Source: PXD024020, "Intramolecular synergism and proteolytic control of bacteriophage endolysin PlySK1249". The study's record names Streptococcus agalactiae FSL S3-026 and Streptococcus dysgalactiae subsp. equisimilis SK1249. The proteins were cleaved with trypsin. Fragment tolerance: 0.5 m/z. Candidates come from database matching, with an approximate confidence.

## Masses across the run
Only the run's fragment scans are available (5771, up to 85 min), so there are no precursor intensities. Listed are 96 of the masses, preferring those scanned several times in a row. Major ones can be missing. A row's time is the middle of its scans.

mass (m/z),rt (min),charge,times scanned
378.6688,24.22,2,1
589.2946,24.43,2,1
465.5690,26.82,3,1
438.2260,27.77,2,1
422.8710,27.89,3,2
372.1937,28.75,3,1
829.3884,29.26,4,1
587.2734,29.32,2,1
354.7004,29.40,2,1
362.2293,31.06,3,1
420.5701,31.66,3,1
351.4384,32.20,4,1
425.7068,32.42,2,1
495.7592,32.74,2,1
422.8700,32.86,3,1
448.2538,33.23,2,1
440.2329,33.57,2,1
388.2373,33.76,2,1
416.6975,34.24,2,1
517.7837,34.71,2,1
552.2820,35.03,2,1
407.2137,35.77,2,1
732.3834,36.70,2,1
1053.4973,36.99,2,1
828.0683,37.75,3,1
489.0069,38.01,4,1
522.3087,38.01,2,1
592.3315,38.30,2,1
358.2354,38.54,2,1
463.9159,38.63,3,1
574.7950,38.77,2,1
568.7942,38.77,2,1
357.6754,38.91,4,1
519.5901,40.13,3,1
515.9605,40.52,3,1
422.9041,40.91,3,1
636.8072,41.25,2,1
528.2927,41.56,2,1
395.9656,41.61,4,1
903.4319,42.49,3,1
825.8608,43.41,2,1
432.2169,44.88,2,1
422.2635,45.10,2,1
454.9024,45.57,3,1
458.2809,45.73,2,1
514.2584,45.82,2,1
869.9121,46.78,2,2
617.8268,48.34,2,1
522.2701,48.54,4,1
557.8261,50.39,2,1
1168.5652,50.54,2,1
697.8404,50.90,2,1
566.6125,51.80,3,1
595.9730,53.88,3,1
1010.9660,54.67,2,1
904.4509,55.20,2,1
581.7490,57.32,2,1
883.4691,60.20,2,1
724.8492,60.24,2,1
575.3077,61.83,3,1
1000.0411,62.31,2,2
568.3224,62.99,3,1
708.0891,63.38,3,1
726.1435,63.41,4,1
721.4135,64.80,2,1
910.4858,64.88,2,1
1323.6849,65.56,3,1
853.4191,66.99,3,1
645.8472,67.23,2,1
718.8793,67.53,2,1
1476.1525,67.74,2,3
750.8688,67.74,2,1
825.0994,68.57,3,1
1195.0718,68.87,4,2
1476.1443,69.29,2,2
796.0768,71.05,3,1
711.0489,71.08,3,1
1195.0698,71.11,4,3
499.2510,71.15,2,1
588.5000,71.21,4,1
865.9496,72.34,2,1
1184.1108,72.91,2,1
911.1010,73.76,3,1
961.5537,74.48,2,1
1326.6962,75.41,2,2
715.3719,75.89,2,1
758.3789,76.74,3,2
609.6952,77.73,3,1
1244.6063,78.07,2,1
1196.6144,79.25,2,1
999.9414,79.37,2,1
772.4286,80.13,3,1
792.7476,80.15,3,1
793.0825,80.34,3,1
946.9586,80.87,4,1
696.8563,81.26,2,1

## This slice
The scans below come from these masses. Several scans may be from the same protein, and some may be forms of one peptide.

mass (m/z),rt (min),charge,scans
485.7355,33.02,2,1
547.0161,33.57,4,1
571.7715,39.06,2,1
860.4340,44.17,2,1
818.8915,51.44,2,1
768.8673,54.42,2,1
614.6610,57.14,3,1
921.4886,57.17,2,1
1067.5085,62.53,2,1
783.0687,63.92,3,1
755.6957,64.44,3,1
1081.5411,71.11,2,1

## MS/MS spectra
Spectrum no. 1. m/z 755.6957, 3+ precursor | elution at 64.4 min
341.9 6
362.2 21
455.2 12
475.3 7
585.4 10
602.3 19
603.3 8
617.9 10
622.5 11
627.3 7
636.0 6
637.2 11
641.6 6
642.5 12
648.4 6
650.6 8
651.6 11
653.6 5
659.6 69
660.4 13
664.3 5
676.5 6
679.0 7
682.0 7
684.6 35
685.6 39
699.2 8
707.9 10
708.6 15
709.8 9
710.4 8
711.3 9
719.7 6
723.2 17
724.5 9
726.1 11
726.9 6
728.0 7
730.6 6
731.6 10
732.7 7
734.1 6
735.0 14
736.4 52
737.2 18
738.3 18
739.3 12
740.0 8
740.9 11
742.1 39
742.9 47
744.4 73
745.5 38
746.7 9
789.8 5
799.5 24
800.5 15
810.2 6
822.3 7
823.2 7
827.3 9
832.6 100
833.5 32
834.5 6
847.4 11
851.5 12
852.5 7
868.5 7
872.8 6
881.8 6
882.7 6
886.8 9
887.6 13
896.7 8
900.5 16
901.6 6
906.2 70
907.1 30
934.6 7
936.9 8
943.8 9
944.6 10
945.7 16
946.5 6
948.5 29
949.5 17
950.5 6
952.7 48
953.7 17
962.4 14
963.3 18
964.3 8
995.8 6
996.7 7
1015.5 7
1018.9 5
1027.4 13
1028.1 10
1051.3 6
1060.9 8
Explained peaks: none made
Top candidate: unidentified

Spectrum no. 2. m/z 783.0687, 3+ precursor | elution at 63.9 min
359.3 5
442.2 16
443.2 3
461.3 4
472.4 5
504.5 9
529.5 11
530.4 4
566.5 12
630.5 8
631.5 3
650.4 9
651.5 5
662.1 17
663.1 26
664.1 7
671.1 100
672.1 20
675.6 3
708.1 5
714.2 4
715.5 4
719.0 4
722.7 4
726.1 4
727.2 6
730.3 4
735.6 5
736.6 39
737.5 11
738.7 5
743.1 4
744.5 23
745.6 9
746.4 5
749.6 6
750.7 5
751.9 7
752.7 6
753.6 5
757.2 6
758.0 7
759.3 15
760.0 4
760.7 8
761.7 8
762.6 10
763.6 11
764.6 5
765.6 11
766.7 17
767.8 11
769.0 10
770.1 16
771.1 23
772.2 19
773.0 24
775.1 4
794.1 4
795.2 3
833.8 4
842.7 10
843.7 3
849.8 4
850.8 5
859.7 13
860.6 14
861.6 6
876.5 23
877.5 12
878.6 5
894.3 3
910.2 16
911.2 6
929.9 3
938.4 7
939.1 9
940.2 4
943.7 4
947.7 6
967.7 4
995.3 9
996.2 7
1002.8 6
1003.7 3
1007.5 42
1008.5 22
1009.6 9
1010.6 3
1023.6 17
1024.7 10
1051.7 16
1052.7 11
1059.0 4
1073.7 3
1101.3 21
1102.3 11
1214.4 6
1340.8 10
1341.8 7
Explained peaks: 671.1 is y12++, 1007.5 is b9+, 736.6 is y13++, 663.1 is b12++, 744.5 is b13++, 876.5 is b8+, 1008.5 is b9+ M+1, 1101.3 is b20++, 1023.6 is y9+, 1051.7 is b19++, 910.2 is b16++, 759.3 is b7-H2O+ or y7+, 860.6 is y8+, 859.7 is b15++, 877.5 is b8+ M+1, 529.5 is y5+, 1340.8 is y12+, 1024.7 is y9+ M+1, 842.7 is y15++, 504.5 is b9++, 995.3 is b18++, 630.5 is y6+, 1341.8 is y12+ M+1, 861.6 is y8+ M+1, 472.4 is y4+, 359.3 is y3+, 530.4 is y5+ M+1, 631.5 is y6+ M+1
Top candidate: GKEYDAIVMPGYYTETGLIVK (99%)
Protein: High-affinity leucine-specific transport system,periplasmic binding protein LivK (TC 3.A.1.4.1) (braC, A0A7Z7KBD0)

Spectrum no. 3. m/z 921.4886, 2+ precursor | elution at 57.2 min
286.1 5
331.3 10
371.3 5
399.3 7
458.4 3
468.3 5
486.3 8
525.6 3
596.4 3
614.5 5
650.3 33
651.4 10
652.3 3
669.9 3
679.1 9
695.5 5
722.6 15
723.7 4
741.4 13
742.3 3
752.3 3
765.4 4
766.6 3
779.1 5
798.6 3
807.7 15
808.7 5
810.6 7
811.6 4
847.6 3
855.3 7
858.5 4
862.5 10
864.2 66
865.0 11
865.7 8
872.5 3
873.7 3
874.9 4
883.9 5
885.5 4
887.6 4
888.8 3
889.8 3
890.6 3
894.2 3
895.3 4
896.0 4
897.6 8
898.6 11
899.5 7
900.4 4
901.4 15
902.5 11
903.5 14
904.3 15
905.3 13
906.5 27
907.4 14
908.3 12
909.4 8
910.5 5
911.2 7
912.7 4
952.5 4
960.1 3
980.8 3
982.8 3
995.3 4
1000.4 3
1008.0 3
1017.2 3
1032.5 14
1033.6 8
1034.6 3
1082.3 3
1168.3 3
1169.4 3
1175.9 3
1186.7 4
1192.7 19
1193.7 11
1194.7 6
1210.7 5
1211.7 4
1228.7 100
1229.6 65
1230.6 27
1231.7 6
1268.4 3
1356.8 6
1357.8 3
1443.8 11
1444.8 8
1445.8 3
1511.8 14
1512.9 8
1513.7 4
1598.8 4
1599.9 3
Explained peaks: 1228.7 is y12+, 864.2 is y17++, 1229.6 is y12+ M+1, 650.3 is y6+, 906.5 is b9-NH3+, 1192.7 is b12+, 807.7 is y16++, 901.4 is y9-H2O+, 722.6 is y14++, 1032.5 is y10+, 1511.8 is b15+, 907.4 is b9-NH3+ M+1, 1443.8 is y14+, 1193.7 is b12+ M+1, 862.5 is y8+, 331.3 is y3+, 651.4 is y6+ M+1, 679.1 is y13++, 1512.9 is b15+ M+1, 1444.8 is y14+ M+1, 1033.6 is y10+ M+1, 486.3 is b5+, 399.3 is b4+, 810.6 is b8+, 1356.8 is y13+, 614.5 is b6+, 286.1 is b3+, 1210.7 is y12-H2O+, 468.3 is b5-H2O+, 371.3 is a4+, 811.6 is b8+ M+1, 765.4 is y7+, 1211.7 is y12-H2O+ M+1, 1598.8 is b16+, 1599.9 is b16+ M+1, 596.4 is b6-H2O+, 458.4 is a5+, 1357.8 is y13+ M+1
Top candidate: DLGISKPVLGPDGFDSPK (99%)
Protein: High-affinity leucine-specific transport system,periplasmic binding protein LivK (TC 3.A.1.4.1) (braC, A0A7Z7KBD0)

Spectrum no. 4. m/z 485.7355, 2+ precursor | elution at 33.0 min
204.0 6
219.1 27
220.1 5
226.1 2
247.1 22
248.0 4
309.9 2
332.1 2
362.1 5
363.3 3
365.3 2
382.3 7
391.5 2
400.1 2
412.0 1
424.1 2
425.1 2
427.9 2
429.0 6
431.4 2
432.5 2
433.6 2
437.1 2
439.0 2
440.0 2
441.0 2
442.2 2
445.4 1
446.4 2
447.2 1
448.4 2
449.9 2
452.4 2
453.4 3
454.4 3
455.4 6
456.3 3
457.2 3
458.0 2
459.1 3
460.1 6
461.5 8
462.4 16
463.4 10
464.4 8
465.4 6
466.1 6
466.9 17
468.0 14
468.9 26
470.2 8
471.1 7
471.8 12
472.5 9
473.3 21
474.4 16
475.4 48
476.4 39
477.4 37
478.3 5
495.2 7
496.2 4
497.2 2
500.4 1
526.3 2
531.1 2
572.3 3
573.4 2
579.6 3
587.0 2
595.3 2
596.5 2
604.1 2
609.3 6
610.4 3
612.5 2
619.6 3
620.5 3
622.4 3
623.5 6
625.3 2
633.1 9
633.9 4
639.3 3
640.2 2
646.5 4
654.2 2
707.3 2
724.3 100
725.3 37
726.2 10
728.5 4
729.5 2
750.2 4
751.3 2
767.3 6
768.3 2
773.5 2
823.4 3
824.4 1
Explained peaks: 724.3 is y6+, 725.3 is y6+ M+1, 219.1 is a2+, 247.1 is b2+, 495.2 is y4+, 609.3 is y5+, 767.3 is b6+, 204.0 is y2+, 362.1 is b3+, 750.2 is b6-NH3+, 459.1 is b4-NH3+, 823.4 is y7+, 639.3 is b5+, 610.4 is y5+ M+1, 768.3 is b6+ M+1, 332.1 is y3+, 751.3 is b6-NH3+ M+1
Top candidate: FVDNYQGK (99%)
Protein: High-affinity leucine-specific transport system,periplasmic binding protein LivK (TC 3.A.1.4.1) (braC, A0A7Z7KBD0)

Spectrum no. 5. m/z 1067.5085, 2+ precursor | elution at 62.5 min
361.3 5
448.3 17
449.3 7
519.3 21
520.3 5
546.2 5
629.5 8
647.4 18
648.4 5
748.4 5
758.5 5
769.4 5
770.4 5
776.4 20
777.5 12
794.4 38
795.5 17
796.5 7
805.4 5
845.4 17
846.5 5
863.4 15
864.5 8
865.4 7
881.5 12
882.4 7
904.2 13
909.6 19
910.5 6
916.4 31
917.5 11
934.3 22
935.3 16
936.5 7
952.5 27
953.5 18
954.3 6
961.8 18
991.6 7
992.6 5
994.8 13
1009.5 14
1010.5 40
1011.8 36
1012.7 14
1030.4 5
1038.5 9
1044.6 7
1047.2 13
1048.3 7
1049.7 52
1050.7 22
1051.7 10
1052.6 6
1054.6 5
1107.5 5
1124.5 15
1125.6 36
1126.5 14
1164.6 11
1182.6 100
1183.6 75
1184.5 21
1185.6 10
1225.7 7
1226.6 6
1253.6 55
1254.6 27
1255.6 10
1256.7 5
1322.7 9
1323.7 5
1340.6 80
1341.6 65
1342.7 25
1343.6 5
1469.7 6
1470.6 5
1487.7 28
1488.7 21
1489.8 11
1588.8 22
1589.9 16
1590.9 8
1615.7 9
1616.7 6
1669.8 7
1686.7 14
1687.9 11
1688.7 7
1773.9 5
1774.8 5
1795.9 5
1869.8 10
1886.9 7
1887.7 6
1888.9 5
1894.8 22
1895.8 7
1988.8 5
Explained peaks: 1182.6 is y11+, 1340.6 is y13+, 1183.6 is y11+ M+1, 1341.6 is y13+ M+1, 1253.6 is y12+, 1010.5 is y9+, 794.4 is b7+ or y7+, 1125.6 is y10+, 1487.7 is y14+ or b14+, 1254.6 is y12+ M+1, 952.5 is b9+, 1588.8 is y15+, 934.3 is b9-H2O+, 519.3 is y5+, 776.4 is y7-H2O+ or b7-H2O+, 909.6 is y8+, 953.5 is b9+ M+1, 647.4 is b6+ or y6+, 448.3 is y4+, 935.3 is b9-H2O+ M+1, 1589.9 is y15+ M+1, 1124.5 is b11+, 863.4 is b8-H2O+, 1686.7 is b16+, 1009.5 is b10+, 1126.5 is y10+ M+1, 904.2 is y17++, 881.5 is b8+, 1687.9 is b16+ M+1, 1164.6 is y11-H2O+, 1869.8 is b18-NH3+, 1615.7 is b15+, 1322.7 is y13-H2O+ or b13-H2O+, 629.5 is y6-H2O+ or b6-H2O+, 864.5 is b8-H2O+ M+1, 1225.7 is b12+, 1669.8 is b16-NH3+, 1886.9 is b18+, 449.3 is y4+ M+1, 882.4 is b8+ M+1, 910.5 is y8+ M+1, 1887.7 is b18+ M+1, 1226.6 is b12+ M+1, 1616.7 is b15+ M+1, 520.3 is y5+ M+1, 1773.9 is b17+, 361.3 is y3+, 1774.8 is b17+ M+1, 546.2 is b5+
Top candidate: IVDSMTFSAGDTDFQASLTK (99%)
Protein: High-affinity leucine-specific transport system,periplasmic binding protein LivK (TC 3.A.1.4.1) (braC, A0A7Z7KBD0)

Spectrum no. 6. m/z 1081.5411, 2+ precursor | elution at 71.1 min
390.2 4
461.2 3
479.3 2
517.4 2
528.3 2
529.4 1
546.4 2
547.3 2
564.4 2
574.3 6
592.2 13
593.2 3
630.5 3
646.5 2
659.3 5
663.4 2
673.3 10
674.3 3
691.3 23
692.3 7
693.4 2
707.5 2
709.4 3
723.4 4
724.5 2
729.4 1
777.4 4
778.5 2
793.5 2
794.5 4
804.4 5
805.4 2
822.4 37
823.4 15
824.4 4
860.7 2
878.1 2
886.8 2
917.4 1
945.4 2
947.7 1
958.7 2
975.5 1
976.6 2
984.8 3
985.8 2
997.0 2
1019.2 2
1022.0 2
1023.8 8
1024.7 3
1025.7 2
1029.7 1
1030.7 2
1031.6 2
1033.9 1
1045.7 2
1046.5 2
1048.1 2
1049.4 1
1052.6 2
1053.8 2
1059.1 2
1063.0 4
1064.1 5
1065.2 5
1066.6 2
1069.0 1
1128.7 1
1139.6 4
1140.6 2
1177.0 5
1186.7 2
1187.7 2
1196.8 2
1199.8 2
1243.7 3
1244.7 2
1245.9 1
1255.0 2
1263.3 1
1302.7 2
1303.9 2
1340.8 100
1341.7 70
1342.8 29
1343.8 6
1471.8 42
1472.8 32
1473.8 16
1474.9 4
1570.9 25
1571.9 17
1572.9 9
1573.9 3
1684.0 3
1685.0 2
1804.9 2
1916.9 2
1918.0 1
Against scan 2, the neutral mass is about 185.12 Da lighter. Shared peaks include that scan's y6+ and y12+. Moved by the same mass: that scan's b8+ to 691.3 (b6+ here), b9+ to 822.4 (b7+ here).
Explained peaks: 1340.8 is y12+, 1341.7 is y12+ M+1, 1471.8 is y13+, 822.4 is b7+, 1472.8 is y13+ M+1, 1570.9 is y14+, 691.3 is b6+, 1571.9 is y14+ M+1, 823.4 is b7+ M+1, 592.2 is b5+, 673.3 is b6-H2O+, 692.3 is b6+ M+1, 574.3 is b5-H2O+, 804.4 is b7-H2O+, 794.5 is a7+, 1139.6 is b10+, 390.2 is b3-H2O+, 461.2 is b4-H2O+, 630.5 is y6+, 593.2 is b5+ M+1, 1243.7 is y11+, 1684.0 is y15+, 564.4 is a5+, 976.6 is b9+, 1140.6 is b10+ M+1, 805.4 is b7-H2O+ M+1, 1685.0 is y15+ M+1, 1244.7 is y11+ M+1
Top candidate: EYDAIVMPGYYTETGLIVK (99%)
Protein: High-affinity leucine-specific transport system,periplasmic binding protein LivK (TC 3.A.1.4.1) (braC, A0A7Z7KBD0)

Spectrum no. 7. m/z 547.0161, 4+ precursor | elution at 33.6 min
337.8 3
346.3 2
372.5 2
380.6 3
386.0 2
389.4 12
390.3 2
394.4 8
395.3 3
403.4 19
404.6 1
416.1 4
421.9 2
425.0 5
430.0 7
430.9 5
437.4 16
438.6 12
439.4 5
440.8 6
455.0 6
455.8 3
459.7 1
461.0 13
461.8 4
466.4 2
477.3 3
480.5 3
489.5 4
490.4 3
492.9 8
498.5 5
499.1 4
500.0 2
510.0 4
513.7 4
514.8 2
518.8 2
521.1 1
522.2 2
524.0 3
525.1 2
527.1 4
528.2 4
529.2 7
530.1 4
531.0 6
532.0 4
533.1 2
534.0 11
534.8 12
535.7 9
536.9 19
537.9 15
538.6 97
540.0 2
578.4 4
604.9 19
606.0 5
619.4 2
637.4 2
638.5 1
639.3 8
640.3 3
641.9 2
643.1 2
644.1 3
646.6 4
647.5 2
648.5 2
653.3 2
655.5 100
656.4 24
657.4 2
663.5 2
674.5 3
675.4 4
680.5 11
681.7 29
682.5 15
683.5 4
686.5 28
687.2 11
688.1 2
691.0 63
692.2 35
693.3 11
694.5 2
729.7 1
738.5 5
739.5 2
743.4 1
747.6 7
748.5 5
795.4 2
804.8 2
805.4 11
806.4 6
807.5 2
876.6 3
Explained peaks: none made
Top candidate: no peptide assigned

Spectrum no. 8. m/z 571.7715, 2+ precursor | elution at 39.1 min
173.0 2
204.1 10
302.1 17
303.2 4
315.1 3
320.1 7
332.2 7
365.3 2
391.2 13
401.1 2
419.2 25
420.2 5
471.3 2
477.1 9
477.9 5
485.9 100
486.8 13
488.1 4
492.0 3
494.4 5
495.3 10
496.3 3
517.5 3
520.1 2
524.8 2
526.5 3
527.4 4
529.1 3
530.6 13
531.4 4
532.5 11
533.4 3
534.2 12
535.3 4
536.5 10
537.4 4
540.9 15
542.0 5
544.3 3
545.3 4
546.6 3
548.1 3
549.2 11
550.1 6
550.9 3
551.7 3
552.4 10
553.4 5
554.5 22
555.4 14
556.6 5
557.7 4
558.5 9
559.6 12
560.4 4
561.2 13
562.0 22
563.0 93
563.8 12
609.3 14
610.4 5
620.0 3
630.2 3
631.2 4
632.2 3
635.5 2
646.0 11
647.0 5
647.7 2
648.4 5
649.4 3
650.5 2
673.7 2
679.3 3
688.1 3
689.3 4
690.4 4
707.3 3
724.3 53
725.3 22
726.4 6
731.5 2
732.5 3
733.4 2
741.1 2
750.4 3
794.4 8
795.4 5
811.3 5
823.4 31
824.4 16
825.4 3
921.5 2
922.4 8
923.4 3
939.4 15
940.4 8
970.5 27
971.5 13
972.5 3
Relative to scan 4, this peptide measures about 172.07 Da heavier. The peaks in common include scan 4's y2+, y3+, y4+, y5+, y6+ and y7+. Moved by the same mass: scan 4's b2+ to 419.2 (b4+ here), b3+ to 534.2 (b5+ here), b5+ to 811.3 (b7+ here), b6+ to 939.4 (b8+ here).
Explained peaks: 485.9 is y8++, 563.0 is precursor-H2O++, 724.3 is y6+, 823.4 is y7+, 970.5 is y8+, 419.2 is b4+, 725.3 is y6+ M+1, 302.1 is b3-H2O+, 824.4 is y7+ M+1, 939.4 is b8+, 609.3 is y5+, 971.5 is y8+ M+1, 391.2 is a4+, 534.2 is b5+, 204.1 is y2+, 536.5 is y9++, 495.3 is y4+, 940.4 is b8+ M+1, 922.4 is b8-NH3+, 794.4 is b7-NH3+, 320.1 is b3+, 332.2 is y3+, 420.2 is b4+ M+1, 610.4 is y5+ M+1, 795.4 is b7-NH3+ M+1, 811.3 is b7+, 631.2 is b6-NH3+, 535.3 is b5+ M+1, 923.4 is b8-NH3+ M+1, 707.3 is y6-NH3+, 315.1 is y3-NH3+, 630.2 is b6-H2O+, 496.3 is y4+ M+1, 173.0 is b2+, 921.5 is b8-H2O+
Top candidate: ATFVDNYQGK (90%)
Protein: High-affinity leucine-specific transport system,periplasmic binding protein LivK (TC 3.A.1.4.1) (braC, A0A7Z7KBD0)

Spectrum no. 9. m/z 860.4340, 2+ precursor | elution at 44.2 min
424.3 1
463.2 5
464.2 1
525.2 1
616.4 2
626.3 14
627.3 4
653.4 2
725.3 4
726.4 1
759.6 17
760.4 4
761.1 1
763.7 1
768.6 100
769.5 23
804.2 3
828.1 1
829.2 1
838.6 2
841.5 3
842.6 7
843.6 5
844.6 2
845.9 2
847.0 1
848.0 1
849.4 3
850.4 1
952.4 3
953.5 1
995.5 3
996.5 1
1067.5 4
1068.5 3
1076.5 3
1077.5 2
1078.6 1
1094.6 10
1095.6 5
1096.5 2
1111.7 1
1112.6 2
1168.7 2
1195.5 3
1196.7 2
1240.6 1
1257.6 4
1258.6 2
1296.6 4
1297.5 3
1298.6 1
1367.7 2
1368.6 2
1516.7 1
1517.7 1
Explained peaks: 768.6 is y15++, 759.6 is y15-H2O++, 626.3 is y6+, 1094.6 is b11+, 1095.6 is b11+ M+1, 463.2 is y5+, 725.3 is y7+, 1067.5 is y10+, 627.3 is y6+ M+1, 1257.6 is b12+, 804.2 is y16++, 995.5 is b10+, 1076.5 is b11-H2O+, 952.4 is y9+, 1195.5 is y11+, 1068.5 is y10+ M+1, 1258.6 is b12+ M+1, 1367.7 is y13+, 653.4 is b7+, 1196.7 is y11+ M+1, 1368.6 is y13+ M+1, 996.5 is b10+ M+1, 726.4 is y7+ M+1, 464.2 is y5+ M+1, 953.5 is y9+ M+1, 1516.7 is b15+
Top candidate: IAPAATQDNLVYGSDGK (99%)
Protein: High-affinity leucine-specific transport system,periplasmic binding protein LivK (TC 3.A.1.4.1) (braC, A0A7Z7KBD0)

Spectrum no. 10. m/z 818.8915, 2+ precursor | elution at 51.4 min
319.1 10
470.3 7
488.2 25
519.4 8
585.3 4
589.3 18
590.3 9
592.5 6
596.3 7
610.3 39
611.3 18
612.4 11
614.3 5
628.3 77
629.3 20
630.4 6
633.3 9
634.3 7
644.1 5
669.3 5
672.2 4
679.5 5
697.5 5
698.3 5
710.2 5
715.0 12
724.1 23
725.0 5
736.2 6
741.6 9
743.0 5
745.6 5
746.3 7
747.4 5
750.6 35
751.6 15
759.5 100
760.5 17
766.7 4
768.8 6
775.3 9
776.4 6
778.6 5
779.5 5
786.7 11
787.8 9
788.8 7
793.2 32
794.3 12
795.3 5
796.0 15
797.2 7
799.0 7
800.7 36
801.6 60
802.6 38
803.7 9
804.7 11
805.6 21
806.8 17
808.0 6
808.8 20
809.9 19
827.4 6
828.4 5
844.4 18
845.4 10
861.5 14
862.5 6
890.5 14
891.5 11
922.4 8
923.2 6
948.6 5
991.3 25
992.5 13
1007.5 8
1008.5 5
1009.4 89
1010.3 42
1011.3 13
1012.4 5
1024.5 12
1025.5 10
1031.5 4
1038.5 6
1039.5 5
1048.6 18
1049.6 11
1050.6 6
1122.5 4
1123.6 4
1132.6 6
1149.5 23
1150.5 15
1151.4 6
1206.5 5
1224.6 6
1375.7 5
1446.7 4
Explained peaks: none made
Top candidate: unknown

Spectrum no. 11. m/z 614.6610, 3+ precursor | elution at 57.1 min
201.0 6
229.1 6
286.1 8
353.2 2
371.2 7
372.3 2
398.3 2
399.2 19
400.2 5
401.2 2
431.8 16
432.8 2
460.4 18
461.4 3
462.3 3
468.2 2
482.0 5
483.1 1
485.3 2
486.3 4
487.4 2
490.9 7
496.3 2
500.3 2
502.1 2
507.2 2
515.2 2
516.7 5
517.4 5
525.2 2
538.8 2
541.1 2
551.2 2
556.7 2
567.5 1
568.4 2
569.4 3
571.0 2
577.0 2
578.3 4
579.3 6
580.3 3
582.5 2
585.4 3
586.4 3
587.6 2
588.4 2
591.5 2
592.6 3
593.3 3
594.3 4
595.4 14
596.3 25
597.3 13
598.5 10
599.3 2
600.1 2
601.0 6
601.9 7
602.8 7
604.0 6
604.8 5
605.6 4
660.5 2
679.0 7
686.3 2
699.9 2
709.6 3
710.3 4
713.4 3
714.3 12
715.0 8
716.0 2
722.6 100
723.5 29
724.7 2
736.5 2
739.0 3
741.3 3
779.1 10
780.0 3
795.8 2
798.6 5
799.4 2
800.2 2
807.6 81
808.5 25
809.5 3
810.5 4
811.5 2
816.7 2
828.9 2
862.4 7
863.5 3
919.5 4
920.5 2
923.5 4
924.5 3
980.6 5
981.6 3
Same neutral mass as scan 3, at another charge and at about the same time. The peaks in common include that scan's b3+, b4+, b5+, b8+, y8+, y14++ and y16++.
Explained peaks: 722.6 is y14++, 807.6 is y16++, 596.3 is b6-H2O+, 399.2 is b4+, 460.4 is y9++, 431.8 is y8++, 597.3 is b6-H2O+ M+1, 779.1 is y15++, 286.1 is b3+, 862.4 is y8+, 229.1 is b2+, 400.2 is b4+ M+1, 980.6 is b10+, 923.5 is b9+, 810.5 is b8+, 919.5 is y9+, 486.3 is b5+, 593.3 is y5+, 863.5 is y8+ M+1, 981.6 is b10+ M+1, 924.5 is b9+ M+1, 811.5 is b8+ M+1, 920.5 is y9+ M+1
Top candidate: DLGISKPVLGPDGFDSPK (99%)
Protein: High-affinity leucine-specific transport system,periplasmic binding protein LivK (TC 3.A.1.4.1) (braC, A0A7Z7KBD0)

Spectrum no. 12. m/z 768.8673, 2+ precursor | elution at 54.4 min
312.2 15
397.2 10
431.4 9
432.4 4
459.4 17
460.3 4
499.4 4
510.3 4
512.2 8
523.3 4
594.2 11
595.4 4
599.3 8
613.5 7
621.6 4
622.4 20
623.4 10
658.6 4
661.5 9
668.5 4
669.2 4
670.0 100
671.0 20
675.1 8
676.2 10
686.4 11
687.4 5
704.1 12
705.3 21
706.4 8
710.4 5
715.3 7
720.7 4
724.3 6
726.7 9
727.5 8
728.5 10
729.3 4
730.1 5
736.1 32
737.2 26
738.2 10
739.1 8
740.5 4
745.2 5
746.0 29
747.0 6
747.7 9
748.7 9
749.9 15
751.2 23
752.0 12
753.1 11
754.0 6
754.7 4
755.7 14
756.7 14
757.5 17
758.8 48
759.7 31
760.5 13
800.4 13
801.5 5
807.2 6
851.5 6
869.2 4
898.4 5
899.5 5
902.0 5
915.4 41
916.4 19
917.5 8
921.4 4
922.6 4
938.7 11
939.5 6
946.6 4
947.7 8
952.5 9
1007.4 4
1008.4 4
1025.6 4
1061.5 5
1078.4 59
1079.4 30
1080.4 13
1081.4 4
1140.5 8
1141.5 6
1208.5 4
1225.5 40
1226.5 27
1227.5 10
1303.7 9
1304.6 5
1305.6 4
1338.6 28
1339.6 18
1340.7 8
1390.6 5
Explained peaks: 670.0 is y11++, 1078.4 is y9+, 915.4 is y8+, 1225.5 is y10+, 1079.4 is y9+ M+1, 1338.6 is y11+, 1226.5 is y10+ M+1, 622.4 is b5+, 916.4 is y8+ M+1, 1339.6 is y11+ M+1, 459.4 is b4+, 312.2 is b3+, 800.4 is y7+, 686.4 is y6+, 623.4 is b5+ M+1, 397.2 is y3+, 1303.7 is b11+, 431.4 is a4+, 599.3 is y5+, 512.2 is y4+, 1140.5 is b10+, 851.5 is b7+, 1141.5 is b10+ M+1, 1390.6 is b12+, 1304.6 is b11+ M+1, 1061.5 is y9-NH3+, 801.5 is y7+ M+1, 898.4 is y8-NH3+, 687.4 is y6+ M+1, 921.4 is b8-NH3+, 460.3 is b4+ M+1, 1025.6 is b9+, 1208.5 is y10-NH3+
Top candidate: VVLFYDNSSDYSK (99%)
Protein: High-affinity leucine-specific transport system,periplasmic binding protein LivK (TC 3.A.1.4.1) (braC, A0A7Z7KBD0)

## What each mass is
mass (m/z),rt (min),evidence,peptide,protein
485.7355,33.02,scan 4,FVDNYQGK,braC
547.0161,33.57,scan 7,unlabelled,-
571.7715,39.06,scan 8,ATFVDNYQGK,braC
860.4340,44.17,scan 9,IAPAATQDNLVYGSDGK,braC
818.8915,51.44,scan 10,unlabelled,-
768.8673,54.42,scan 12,VVLFYDNSSDYSK,braC
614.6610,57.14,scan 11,DLGISKPVLGPDGFDSPK,braC
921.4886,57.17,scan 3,DLGISKPVLGPDGFDSPK,braC
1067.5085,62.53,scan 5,IVDSMTFSAGDTDFQASLTK,braC
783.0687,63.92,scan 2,GKEYDAIVMPGYYTETGLIVK,braC
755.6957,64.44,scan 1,unlabelled,-
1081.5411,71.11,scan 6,EYDAIVMPGYYTETGLIVK,braC

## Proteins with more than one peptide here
- Scans 2, 3, 4, 5, 6, 8, 9, 11 and 12: 8 peptides of High-affinity leucine-specific transport system,periplasmic binding protein LivK (TC 3.A.1.4.1) (braC, A0A7Z7KBD0). These scans cover residues 133-149, 158-167, 182-194, 208-227, 230-250 and 254-271 of its 388 residues.